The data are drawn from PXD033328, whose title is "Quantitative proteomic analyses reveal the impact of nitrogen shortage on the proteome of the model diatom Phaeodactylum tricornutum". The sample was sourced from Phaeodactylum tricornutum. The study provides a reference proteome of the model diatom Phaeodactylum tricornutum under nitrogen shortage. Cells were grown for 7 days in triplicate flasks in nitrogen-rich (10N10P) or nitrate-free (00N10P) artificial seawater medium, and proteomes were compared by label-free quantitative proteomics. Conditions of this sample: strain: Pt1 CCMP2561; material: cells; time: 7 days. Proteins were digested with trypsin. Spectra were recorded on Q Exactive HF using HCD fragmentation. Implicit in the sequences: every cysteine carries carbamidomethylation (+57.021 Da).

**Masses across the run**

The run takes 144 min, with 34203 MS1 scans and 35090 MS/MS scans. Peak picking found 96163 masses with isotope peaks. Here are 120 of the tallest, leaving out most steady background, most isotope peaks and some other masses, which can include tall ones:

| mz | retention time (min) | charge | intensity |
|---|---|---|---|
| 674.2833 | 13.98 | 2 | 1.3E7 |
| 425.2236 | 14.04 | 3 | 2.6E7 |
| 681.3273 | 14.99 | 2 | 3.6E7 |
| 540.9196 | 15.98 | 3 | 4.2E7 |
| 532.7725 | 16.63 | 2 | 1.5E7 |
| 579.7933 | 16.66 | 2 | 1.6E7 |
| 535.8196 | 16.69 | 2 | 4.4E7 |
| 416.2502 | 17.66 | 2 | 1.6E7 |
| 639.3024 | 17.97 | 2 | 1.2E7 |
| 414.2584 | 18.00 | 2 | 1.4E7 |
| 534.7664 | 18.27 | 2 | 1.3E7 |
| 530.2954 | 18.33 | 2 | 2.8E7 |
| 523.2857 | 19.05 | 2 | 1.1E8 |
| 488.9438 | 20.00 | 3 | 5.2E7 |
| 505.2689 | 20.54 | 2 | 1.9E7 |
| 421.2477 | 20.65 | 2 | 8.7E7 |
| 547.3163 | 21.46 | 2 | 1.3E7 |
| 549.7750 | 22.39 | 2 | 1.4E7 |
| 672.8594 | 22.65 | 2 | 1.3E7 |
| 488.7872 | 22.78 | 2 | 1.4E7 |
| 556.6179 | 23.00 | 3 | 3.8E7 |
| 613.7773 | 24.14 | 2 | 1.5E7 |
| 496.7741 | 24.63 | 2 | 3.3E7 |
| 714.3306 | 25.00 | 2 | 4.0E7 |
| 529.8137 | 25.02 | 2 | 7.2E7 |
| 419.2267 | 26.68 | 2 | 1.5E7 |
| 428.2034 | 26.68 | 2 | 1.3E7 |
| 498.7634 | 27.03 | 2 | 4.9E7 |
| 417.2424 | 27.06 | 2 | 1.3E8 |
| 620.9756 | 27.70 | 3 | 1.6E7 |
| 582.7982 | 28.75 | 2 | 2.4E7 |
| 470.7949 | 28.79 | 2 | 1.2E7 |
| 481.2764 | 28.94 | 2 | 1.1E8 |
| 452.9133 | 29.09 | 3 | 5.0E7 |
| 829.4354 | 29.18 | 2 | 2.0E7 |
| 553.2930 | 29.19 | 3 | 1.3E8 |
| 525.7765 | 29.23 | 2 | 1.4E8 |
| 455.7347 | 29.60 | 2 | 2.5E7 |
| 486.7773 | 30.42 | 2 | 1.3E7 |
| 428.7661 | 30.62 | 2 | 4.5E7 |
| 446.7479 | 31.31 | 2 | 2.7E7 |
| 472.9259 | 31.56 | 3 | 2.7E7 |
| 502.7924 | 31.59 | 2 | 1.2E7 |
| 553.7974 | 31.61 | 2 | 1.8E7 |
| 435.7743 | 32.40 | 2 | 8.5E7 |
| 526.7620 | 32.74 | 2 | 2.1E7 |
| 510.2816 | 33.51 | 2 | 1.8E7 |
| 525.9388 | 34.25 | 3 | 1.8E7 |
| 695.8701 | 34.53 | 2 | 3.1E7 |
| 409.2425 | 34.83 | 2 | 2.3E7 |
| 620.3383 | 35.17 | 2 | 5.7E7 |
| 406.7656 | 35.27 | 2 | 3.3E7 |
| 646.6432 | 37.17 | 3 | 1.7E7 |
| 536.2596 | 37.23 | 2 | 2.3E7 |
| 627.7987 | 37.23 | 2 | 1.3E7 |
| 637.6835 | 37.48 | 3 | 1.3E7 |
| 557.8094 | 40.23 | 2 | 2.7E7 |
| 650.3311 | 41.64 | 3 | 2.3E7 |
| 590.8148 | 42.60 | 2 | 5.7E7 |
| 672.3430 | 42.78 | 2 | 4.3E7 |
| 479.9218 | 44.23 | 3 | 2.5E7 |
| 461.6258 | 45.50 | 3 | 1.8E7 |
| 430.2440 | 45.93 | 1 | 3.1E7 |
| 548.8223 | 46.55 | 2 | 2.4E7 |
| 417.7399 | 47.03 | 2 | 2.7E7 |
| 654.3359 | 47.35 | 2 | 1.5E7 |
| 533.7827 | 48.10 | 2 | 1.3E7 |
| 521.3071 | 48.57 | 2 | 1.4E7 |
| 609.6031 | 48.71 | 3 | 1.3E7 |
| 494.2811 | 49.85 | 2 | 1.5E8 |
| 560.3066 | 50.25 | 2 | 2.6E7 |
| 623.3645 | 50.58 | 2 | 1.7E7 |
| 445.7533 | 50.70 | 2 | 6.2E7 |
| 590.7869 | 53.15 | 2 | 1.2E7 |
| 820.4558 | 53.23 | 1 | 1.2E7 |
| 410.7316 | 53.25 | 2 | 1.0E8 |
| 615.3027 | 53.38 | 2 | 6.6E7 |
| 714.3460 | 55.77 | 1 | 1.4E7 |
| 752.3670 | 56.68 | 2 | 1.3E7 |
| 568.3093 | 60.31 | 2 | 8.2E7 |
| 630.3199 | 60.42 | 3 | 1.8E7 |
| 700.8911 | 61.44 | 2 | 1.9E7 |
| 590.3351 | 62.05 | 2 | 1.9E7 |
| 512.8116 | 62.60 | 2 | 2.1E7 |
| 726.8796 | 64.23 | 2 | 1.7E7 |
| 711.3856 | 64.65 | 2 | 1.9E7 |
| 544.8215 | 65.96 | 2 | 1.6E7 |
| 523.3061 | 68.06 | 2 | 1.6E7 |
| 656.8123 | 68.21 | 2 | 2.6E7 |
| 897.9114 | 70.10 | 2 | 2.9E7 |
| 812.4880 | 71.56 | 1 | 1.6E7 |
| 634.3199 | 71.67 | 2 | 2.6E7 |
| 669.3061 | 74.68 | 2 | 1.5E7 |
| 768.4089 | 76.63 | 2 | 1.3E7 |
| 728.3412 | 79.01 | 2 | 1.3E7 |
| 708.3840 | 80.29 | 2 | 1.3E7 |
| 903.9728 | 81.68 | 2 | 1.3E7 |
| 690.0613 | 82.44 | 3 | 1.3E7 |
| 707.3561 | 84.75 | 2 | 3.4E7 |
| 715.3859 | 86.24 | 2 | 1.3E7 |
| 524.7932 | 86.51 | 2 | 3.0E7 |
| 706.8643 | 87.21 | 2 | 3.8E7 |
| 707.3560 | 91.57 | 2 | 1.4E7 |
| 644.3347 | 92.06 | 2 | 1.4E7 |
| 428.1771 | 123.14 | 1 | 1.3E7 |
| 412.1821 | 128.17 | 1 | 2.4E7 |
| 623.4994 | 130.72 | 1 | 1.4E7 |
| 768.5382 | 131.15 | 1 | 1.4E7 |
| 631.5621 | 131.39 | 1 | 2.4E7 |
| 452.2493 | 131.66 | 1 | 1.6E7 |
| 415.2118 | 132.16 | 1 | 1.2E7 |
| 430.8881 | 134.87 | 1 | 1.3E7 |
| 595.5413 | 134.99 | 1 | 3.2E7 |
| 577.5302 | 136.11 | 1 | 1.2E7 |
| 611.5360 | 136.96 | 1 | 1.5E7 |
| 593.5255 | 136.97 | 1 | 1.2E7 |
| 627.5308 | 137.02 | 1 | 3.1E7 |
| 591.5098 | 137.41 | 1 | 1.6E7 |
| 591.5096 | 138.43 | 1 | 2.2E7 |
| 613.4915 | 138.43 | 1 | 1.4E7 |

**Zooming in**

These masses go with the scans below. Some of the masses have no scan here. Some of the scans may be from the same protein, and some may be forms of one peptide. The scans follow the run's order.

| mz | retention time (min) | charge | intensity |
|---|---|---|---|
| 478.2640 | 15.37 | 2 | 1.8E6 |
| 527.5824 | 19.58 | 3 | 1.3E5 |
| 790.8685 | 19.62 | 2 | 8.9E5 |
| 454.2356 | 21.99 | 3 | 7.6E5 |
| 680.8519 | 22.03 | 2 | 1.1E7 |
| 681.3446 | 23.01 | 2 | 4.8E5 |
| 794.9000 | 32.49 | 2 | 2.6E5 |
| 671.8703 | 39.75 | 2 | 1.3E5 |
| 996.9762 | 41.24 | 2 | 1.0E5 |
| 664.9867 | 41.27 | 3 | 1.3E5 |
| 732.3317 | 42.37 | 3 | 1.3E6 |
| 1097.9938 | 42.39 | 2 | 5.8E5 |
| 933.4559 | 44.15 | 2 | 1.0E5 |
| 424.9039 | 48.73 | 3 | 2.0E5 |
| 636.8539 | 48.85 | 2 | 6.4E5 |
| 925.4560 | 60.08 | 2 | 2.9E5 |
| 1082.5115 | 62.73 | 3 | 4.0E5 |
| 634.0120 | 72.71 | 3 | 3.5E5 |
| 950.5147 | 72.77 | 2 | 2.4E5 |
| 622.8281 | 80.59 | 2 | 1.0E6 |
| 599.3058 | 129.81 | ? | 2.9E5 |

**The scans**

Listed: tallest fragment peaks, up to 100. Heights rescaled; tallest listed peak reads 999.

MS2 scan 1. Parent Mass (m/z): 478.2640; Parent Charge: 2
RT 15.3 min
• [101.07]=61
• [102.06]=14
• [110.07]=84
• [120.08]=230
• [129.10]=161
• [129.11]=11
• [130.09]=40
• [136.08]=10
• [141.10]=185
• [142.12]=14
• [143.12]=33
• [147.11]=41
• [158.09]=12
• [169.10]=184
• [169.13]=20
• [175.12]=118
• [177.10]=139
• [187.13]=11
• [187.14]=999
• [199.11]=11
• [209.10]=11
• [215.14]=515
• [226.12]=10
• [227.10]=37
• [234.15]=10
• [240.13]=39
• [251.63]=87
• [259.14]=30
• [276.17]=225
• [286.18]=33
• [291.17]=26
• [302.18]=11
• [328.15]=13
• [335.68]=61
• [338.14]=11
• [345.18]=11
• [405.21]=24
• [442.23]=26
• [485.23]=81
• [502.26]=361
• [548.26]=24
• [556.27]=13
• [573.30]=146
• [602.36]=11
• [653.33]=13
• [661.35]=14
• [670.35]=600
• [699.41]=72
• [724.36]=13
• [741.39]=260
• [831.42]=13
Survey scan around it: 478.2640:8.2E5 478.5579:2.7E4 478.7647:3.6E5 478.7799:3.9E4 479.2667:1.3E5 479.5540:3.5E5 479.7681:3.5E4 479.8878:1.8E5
Best candidate: TLAPAPETR
Confidence: 0.99
Alternatives: none found
Peak labels: 187.14 -> a2, 670.35 -> y6, 215.14 -> b2, 502.26 -> y4, 741.39 -> y7, 276.17 -> y2, 141.10 -> internal-AP-CO, 169.10 -> internal-AP, 573.30 -> y5, 175.12 -> y1, 251.63 -> y4++, 485.23 -> y4-NH3, 335.68 -> y6++, 240.13 -> internal-APA, 227.10 -> internal-PE, 286.18 -> b3, 259.14 -> y2-NH3, 405.21 -> y3, 102.06 -> Imm-E, 328.15 -> internal-PET, 556.27 -> y5-NH3, 724.36 -> y7-NH3, 158.09 -> y1-NH3, 199.11 -> internal-PE-CO, 129.11 -> Imm-R

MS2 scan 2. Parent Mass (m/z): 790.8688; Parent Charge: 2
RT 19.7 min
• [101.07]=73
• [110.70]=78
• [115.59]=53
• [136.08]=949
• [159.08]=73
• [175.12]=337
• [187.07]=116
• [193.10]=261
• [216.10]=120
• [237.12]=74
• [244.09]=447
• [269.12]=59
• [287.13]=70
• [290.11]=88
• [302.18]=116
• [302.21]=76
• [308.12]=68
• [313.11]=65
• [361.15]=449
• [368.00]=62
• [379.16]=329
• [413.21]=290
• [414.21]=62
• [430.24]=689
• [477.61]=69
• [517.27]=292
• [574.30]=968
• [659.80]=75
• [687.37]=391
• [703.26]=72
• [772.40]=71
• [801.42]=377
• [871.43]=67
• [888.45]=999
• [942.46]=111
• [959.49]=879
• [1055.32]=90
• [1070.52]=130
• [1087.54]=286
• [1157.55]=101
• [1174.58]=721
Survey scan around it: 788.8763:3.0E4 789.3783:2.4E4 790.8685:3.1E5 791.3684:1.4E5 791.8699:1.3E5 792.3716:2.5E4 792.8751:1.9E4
Best candidate: ADGYSQASNLGSPSAR
Confidence: 0.99
Alternatives: none found
Peak labels: 888.45 -> y9, 574.30 -> y6, 136.08 -> Imm-Y, 959.49 -> y10, 1174.58 -> y12, 430.24 -> y4, 361.15 -> internal-YSQ-H2O, 244.09 -> b3, 687.37 -> y7, 801.42 -> y8, 175.12 -> y1, 379.16 -> internal-YSQ, 517.27 -> y5, 413.21 -> y4-NH3, 1087.54 -> y11, 1070.52 -> y11-NH3, 216.10 -> a3, 187.07 -> b2, 942.46 -> y10-NH3, 1157.55 -> y12-NH3, 290.11 -> internal-GYS-H2O, 101.07 -> Imm-Q, 159.08 -> a2, 287.13 -> internal-SQA, 308.12 -> internal-GYS, 871.43 -> y9-NH3, 269.12 -> internal-SQA-H2O

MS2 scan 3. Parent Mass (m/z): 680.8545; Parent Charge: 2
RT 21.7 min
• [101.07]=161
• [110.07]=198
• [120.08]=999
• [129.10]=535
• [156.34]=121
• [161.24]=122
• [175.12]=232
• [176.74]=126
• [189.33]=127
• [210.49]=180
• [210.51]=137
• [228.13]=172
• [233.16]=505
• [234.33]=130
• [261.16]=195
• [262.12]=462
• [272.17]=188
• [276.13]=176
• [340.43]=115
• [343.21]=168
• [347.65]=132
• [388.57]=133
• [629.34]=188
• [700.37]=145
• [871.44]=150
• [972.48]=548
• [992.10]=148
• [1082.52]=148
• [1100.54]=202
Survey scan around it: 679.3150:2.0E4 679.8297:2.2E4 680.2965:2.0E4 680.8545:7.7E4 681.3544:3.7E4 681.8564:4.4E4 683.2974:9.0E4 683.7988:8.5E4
Best candidate: LFQTGNANTAAPR
Confidence: 0.99
Alternatives: none found
Peak labels: 120.08 -> Imm-F, 972.48 -> y10, 233.16 -> a2, 175.12 -> y1, 1100.54 -> y11, 261.16 -> b2, 272.17 -> y2, 629.34 -> y6, 276.13 -> internal-FQ, 343.21 -> y3, 101.07 -> Imm-Q, 871.44 -> y9, 1082.52 -> y11-H2O, 700.37 -> y7

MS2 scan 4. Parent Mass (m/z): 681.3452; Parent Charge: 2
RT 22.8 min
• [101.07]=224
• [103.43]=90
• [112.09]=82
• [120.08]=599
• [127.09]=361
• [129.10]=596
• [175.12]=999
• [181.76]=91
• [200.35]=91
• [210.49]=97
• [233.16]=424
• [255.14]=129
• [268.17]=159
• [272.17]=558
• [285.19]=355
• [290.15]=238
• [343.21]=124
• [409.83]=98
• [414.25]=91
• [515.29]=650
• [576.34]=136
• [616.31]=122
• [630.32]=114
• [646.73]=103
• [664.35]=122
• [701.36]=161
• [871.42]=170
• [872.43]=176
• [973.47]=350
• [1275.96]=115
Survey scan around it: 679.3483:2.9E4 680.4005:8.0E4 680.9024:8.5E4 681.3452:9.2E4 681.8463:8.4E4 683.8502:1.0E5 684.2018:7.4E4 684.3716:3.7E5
Compared with scan 3, this peptide measures about 0.98 Da heavier. The peaks in common include scan 3's y1, y2 and y3. Moved by the same mass: scan 3's y6 to 630.32, y7 to 701.36, y9 to 872.43, y10 to 973.47.
Best candidate: LFQTGNAN(deam)TAAPR
Confidence: 0.99
Alternatives: none found
Peak labels: 175.12 -> y1, 515.29 -> y5, 120.08 -> Imm-F, 272.17 -> y2, 233.16 -> a2, 973.47 -> y10, 101.07 -> Imm-Q, 872.43 -> y9, 701.36 -> y7, 255.14 -> y2-NH3, 343.21 -> y3, 630.32 -> y6, 414.25 -> y4, 112.09 -> Imm-R-NH3

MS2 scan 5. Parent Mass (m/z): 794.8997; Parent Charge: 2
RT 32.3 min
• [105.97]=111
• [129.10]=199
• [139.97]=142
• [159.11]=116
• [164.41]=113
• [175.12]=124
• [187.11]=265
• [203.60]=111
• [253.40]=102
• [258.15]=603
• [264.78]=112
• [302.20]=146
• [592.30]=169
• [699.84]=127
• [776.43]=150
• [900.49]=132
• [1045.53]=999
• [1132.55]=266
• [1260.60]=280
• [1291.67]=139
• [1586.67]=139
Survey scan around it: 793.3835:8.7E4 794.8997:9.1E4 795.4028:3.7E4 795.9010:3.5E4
Best candidate: SVAAGASPGDLASGVSSR
Confidence: 0.90
Alternatives: none found
Peak labels: 1045.53 -> y11, 258.15 -> b3, 1260.60 -> y14, 1132.55 -> y12, 187.11 -> b2, 592.30 -> y6, 776.43 -> y8, 175.12 -> y1, 159.11 -> a2

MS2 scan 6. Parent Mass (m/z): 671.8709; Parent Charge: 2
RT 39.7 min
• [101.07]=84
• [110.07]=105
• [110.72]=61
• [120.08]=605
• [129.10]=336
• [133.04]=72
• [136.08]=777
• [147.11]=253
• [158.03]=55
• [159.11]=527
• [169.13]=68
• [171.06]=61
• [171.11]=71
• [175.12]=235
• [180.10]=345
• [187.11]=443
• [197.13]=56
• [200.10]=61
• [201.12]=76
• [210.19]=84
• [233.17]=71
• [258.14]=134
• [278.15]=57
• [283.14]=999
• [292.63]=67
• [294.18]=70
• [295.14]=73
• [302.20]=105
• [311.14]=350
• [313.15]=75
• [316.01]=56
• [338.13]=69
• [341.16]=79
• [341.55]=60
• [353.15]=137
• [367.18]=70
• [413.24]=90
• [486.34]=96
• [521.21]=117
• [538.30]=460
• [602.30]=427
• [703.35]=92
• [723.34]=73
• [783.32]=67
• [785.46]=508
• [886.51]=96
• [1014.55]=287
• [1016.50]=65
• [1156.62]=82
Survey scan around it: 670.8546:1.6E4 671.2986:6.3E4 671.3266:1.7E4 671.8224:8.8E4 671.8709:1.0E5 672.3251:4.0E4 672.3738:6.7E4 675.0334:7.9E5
Best candidate: SVAAGATPSDLVVR
Confidence: 0.99
Alternatives: none found
Peak labels: 159.11 -> a2, 785.46 -> y7, 187.11 -> b2, 1014.55 -> y10, 175.12 -> y1, 258.14 -> b3, 886.51 -> y8, 486.34 -> y4, 1156.62 -> y12, 200.10 -> internal-AAG

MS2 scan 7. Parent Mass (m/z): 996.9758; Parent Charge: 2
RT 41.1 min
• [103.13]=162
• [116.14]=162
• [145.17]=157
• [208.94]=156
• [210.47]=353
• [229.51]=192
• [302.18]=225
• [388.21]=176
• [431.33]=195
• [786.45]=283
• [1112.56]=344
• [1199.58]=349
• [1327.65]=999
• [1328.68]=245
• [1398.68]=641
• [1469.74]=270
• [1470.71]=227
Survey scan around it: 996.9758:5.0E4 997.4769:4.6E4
Best candidate: FAM(ox)SAAAGASPNDLASGVSPR
Confidence: 0.90
Alternatives: none found
Peak labels: 1327.65 -> y14, 1398.68 -> y15, 1199.58 -> y12, 1112.56 -> y11, 786.45 -> y8, 1469.74 -> y16

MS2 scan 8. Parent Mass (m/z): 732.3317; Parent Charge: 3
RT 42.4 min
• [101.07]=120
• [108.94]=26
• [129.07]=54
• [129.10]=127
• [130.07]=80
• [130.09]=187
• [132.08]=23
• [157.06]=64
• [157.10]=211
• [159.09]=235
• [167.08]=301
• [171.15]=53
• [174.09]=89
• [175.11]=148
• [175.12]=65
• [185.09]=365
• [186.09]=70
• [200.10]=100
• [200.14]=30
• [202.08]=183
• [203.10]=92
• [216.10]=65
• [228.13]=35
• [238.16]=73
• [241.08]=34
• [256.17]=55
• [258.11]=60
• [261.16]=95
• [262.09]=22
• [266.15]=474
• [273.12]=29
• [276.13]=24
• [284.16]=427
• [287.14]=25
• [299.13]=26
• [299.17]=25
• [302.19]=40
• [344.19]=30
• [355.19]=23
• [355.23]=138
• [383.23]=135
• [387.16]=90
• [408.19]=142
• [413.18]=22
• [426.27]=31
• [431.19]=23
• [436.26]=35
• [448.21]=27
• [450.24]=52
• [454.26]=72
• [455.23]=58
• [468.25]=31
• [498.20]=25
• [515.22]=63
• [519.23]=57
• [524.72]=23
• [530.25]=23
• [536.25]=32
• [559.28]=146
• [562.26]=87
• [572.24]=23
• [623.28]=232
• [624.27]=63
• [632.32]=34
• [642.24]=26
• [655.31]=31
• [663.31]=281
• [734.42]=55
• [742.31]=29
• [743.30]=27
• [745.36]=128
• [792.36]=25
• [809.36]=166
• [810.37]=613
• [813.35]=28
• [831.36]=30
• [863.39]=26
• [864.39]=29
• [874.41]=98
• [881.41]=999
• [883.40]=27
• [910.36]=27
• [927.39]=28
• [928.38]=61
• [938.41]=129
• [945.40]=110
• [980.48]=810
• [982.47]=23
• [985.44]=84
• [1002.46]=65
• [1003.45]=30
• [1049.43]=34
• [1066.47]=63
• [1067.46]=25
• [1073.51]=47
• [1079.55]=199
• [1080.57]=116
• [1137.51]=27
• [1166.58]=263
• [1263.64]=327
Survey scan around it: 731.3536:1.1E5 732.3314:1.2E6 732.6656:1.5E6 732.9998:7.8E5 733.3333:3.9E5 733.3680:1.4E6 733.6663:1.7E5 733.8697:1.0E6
Best candidate: NSGQQGSTANLAQEWSQM(ox)NK
Confidence: 0.99
Alternatives: none found
Peak labels: 159.09 -> Imm-W, 623.28 -> y5, 130.09 -> y1-NH3, 202.08 -> b2, 809.36 -> y6, 559.28 -> y5-CH4SO, 408.19 -> y3, 938.41 -> y7, 745.36 -> y6-CH4SO, 129.10 -> y1-H2O, 101.07 -> Imm-Q, 945.40 -> b10, 874.41 -> y7-CH4SO, 261.16 -> y2, 387.16 -> b4, 174.09 -> a2, 515.22 -> b5, 1066.47 -> y8, 928.38 -> b10-NH3, 519.23 -> y4-NH3, 1073.51 -> y9-CH4SO, 1049.43 -> y8-NH3, 536.25 -> y4, 344.19 -> y3-CH4SO, 831.36 -> b9, 273.12 -> internal-SGQ, 742.31 -> b8-H2O, 813.35 -> b9-H2O, 927.39 -> b10-H2O, 743.30 -> b8-NH3, 1137.51 -> y9, 642.24 -> b7-NH3, 299.17 -> internal-ANL, 287.14 -> internal-TAN, 498.20 -> b5-NH3, 572.24 -> b6, 524.72 -> y8-H2O++

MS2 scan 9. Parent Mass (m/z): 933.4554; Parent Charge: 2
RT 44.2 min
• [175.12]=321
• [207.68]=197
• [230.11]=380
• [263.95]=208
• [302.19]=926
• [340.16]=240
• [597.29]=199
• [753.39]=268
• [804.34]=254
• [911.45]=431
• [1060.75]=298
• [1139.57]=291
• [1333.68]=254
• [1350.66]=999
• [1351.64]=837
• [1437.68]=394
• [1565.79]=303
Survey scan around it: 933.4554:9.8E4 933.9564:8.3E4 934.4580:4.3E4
Best candidate: SAAAGASPNDLASGVTASYR
Confidence: 0.90
Alternatives: none found
Peak labels: 1350.66 -> y13, 911.45 -> y9, 1437.68 -> y14, 230.11 -> b3, 175.12 -> y1, 1139.57 -> y11, 753.39 -> y7, 340.16 -> b5-H2O, 597.29 -> y5

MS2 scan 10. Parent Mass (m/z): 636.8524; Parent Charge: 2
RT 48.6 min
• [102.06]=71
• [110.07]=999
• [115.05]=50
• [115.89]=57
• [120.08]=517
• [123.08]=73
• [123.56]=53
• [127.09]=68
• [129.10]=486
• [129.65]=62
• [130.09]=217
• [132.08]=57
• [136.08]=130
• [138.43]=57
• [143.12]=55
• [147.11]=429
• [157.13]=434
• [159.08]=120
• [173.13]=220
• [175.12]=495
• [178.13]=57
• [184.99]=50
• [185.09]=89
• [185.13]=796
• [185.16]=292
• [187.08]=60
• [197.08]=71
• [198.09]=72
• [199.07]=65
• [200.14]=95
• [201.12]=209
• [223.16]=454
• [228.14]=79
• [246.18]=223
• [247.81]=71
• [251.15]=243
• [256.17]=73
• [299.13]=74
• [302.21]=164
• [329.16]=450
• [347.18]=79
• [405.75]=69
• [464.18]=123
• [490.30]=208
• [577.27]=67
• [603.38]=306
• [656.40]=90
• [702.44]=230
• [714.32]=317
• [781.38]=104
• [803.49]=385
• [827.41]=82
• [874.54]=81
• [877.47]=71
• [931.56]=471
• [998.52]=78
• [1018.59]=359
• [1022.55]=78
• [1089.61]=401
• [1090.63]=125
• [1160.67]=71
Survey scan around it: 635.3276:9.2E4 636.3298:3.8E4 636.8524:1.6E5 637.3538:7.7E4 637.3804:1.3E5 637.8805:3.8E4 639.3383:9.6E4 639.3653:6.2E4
Best candidate: HLNSFDIVTVK
Confidence: 0.98
Alternatives: none found
Peak labels: 110.07 -> Imm-H, 120.08 -> Imm-F, 129.10 -> y1-H2O, 223.16 -> a2, 147.11 -> y1, 714.32 -> b6, 251.15 -> b2, 246.18 -> y2, 130.09 -> y1-NH3, 464.18 -> internal-NSFD, 656.40 -> y6-H2O, 827.41 -> b7, 347.18 -> b3-H2O, 1022.55 -> y9
Probably mixed in: LAASGATVILTTR (2+, m/z 637.38): 175.12 -> y1, 185.13 -> b2, 256.17 -> b3, 490.30 -> y4, 603.38 -> y5, 803.49 -> y7, 874.54 -> y8, 931.56 -> y9, 1018.59 -> y10, 1160.67 -> y12

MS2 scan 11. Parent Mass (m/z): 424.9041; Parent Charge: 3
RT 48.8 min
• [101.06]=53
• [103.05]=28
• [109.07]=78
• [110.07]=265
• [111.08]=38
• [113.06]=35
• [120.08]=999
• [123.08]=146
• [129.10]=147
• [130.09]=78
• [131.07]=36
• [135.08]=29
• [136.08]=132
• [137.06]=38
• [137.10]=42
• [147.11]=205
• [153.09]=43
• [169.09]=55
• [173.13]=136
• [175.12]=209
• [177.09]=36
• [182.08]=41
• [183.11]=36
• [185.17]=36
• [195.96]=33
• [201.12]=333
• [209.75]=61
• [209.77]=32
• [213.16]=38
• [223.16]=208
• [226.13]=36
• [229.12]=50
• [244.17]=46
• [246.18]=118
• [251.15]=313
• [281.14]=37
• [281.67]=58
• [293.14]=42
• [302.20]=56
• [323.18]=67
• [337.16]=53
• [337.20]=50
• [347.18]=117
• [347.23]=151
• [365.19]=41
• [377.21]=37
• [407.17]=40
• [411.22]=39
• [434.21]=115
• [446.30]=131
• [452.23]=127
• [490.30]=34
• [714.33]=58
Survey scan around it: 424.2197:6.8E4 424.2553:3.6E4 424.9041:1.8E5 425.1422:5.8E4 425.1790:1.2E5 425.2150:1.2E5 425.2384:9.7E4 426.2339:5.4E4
Same neutral mass as scan 10, in a different charge state and at about the same time. The peaks in common include scan 10's b2, b6, y1 and y2.
Best candidate: HLNSFDIVTVK
Confidence: 0.99
Alternatives: none found
Peak labels: 120.08 -> Imm-F, 201.12 -> internal-VT, 251.15 -> b2, 110.07 -> Imm-H, 223.16 -> a2, 147.11 -> y1, 347.23 -> y3, 129.10 -> y1-H2O, 173.13 -> internal-VT-CO, 446.30 -> y4, 452.23 -> b4, 246.18 -> y2, 347.18 -> b3-H2O, 434.21 -> b4-H2O, 130.09 -> y1-NH3, 714.33 -> b6, 229.12 -> internal-DI, 337.20 -> a3, 365.19 -> b3, 213.16 -> internal-IV, 185.17 -> internal-IV-CO, 183.11 -> internal-VT-H2O

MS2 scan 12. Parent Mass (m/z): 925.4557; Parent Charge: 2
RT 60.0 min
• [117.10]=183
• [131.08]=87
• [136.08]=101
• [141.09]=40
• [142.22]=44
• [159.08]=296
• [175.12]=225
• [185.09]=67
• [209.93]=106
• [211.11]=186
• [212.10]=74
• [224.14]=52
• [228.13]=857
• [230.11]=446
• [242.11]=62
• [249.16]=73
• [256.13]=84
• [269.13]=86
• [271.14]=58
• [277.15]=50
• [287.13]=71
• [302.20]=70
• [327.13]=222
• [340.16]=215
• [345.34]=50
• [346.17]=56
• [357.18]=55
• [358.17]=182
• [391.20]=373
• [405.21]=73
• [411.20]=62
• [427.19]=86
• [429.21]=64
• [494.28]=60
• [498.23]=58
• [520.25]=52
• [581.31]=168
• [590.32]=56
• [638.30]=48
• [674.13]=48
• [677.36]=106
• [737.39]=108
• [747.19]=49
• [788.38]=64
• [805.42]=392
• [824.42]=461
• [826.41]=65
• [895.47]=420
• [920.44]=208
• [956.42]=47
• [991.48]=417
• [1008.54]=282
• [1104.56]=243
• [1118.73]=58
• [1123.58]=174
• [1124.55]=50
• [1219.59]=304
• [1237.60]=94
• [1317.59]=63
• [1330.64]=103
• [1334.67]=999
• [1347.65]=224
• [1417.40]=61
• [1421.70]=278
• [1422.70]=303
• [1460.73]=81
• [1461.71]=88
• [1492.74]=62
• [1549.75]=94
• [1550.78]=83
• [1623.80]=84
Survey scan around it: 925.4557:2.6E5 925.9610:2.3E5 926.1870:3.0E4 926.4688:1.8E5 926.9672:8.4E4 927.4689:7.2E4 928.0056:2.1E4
Best candidate: SAAAGASPNDLASGVSATFR
Confidence: 0.99
Alternatives: none found
Peak labels: 1334.67 -> y13, 824.42 -> y8, 230.11 -> b3, 895.47 -> y9, 1219.59 -> y12-H2O, 1422.70 -> y14 isotope, 159.08 -> b2, 1008.54 -> y10, 1421.70 -> y14, 175.12 -> y1, 327.13 -> internal-PND, 340.16 -> b5-H2O, 358.17 -> b5, 1123.58 -> y11, 581.31 -> y5, 737.39 -> y7, 1549.75 -> y16, 1237.60 -> y12, 131.08 -> a2, 256.13 -> internal-ASP, 212.10 -> b3-H2O, 287.13 -> internal-AGAS, 185.09 -> internal-SP, 429.21 -> b6, 411.20 -> b6-H2O, 1492.74 -> y15, 494.28 -> y4, 271.14 -> internal-AAAG, 498.23 -> b7-H2O

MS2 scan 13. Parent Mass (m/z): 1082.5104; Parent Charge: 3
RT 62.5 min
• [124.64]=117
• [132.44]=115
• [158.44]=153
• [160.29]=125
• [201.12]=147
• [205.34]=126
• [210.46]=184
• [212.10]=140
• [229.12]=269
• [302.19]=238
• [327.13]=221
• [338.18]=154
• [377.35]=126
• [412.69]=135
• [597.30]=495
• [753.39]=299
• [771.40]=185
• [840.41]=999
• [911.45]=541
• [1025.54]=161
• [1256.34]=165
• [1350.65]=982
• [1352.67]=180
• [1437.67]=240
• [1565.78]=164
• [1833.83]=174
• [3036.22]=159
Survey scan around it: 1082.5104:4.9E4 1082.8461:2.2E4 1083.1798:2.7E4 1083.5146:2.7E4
Relative to scan 9, the neutral mass is about 1379.61 Da heavier. The peaks in common include scan 9's y5, y7, y9, y13 and y14.
Best candidate: VEVDTARPM(ox)FAM(ox)SAAAGASPNDLASGVTASYR
Confidence: 0.90
Alternatives: none found
Peak labels: 840.41 -> y8, 1350.65 -> y13, 911.45 -> y9, 597.30 -> y5, 753.39 -> y7, 229.12 -> b2, 1437.67 -> y14, 771.40 -> b7, 1565.78 -> y16, 338.18 -> y2, 201.12 -> a2, 212.10 -> internal-PN

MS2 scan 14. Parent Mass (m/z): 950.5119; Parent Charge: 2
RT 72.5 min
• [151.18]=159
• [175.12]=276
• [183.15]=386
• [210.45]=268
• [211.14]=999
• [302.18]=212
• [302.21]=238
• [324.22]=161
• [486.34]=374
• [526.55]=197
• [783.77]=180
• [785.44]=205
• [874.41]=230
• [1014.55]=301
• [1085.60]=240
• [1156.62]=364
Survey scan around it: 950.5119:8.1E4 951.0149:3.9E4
Compared with scan 6, this peptide measures about 557.28 Da heavier. The peaks in common include that scan's y1, y4, y7, y10 and y12.
Best candidate: PLLSM(ox)SVAAGATPSDLVVR
Confidence: 0.90
Alternatives: none found
Peak labels: 211.14 -> b2, 183.15 -> a2, 486.34 -> y4, 1156.62 -> y12, 1014.55 -> y10, 175.12 -> y1, 1085.60 -> y11, 785.44 -> y7, 324.22 -> b3

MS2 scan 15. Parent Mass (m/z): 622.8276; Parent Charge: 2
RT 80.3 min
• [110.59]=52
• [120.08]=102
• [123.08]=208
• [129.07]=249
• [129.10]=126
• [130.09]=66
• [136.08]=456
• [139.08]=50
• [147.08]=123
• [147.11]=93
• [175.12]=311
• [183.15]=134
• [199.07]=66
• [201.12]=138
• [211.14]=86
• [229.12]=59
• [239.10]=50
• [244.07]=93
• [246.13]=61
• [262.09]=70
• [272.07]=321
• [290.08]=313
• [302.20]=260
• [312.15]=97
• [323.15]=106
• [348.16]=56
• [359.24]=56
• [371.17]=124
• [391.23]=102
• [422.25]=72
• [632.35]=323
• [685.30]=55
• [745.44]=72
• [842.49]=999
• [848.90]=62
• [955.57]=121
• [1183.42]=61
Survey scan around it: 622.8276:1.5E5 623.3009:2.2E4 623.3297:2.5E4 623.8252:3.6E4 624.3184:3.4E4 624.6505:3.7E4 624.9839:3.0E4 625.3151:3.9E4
Best candidate: ECLPICIALR
Confidence: 0.99
Alternatives: none found
Peak labels: 842.49 -> y7, 632.35 -> y5, 272.07 -> b2-H2O, 290.08 -> b2, 175.12 -> y1, 183.15 -> internal-LP-CO, 371.17 -> internal-CLP, 955.57 -> y8, 211.14 -> internal-LP, 745.44 -> y6, 262.09 -> a2, 359.24 -> y3

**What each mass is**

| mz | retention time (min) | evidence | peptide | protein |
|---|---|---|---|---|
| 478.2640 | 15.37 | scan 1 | TLAPAPETR | Uncharacterized protein (B5Y3J4) |
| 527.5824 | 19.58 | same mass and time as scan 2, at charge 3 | ADGYSQASNLGSPSAR | Uncharacterized protein (B5Y3J4) |
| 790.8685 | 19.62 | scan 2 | ADGYSQASNLGSPSAR | Uncharacterized protein (B5Y3J4) |
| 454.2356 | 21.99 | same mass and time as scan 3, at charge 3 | LFQTGNANTAAPR | Uncharacterized protein (B5Y3J4) |
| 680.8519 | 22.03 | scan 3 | LFQTGNANTAAPR | Uncharacterized protein (B5Y3J4) |
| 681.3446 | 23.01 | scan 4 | LFQTGNAN(deam)TAAPR | Uncharacterized protein (B5Y3J4) |
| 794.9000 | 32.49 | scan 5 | SVAAGASPGDLASGVSSR | Uncharacterized protein (B5Y3J4) |
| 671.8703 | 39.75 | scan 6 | SVAAGATPSDLVVR | Uncharacterized protein (B5Y3J4) |
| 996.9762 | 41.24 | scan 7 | FAM(ox)SAAAGASPNDLASGVSPR | Uncharacterized protein (B5Y3J4) |
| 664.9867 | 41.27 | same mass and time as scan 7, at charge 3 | FAM(ox)SAAAGASPNDLASGVSPR | Uncharacterized protein (B5Y3J4) |
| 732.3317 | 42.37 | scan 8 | NSGQQGSTANLAQEWSQM(ox)NK | Uncharacterized protein (B5Y3J4) |
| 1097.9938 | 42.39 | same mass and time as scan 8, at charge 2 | NSGQQGSTANLAQEWSQM(ox)NK | Uncharacterized protein (B5Y3J4) |
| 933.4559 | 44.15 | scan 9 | SAAAGASPNDLASGVTASYR | Uncharacterized protein (B5Y3J4) |
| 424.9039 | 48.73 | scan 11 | HLNSFDIVTVK | 40S ribosomal protein S4 (B7FNY3) |
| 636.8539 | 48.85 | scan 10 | HLNSFDIVTVK | 40S ribosomal protein S4 (B7FNY3) |
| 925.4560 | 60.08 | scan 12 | SAAAGASPNDLASGVSATFR | Uncharacterized protein (B5Y3J4) |
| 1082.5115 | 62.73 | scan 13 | VEVDTARPM(ox)FAM(ox)SAAAGASPNDLASGVTASYR | Uncharacterized protein (B5Y3J4) |
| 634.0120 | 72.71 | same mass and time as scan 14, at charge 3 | PLLSM(ox)SVAAGATPSDLVVR | Uncharacterized protein (B5Y3J4) |
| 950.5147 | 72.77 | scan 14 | PLLSM(ox)SVAAGATPSDLVVR | Uncharacterized protein (B5Y3J4) |
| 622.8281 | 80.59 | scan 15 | ECLPICIALR | 40S ribosomal protein S4 (B7FNY3) |
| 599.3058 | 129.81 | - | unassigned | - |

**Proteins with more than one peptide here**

- Scans 1, 2, 3, 4, 5, 6, 7, 8, 9, 12, 13 and 14: 11 peptides of Uncharacterized protein (PHATR_46710, B5Y3J4). These scans cover residues 229-266, 341-372, 416-424, 438-456, 461-476, 507-527, 552-564 and 587-606 of its 648 residues.
- Scans 10, 11 and 15: 2 peptides of 40S ribosomal protein S4 (PHATRDRAFT_17324, B7FNY3). These scans cover residues 40-49 and 201-211 of its 261 residues.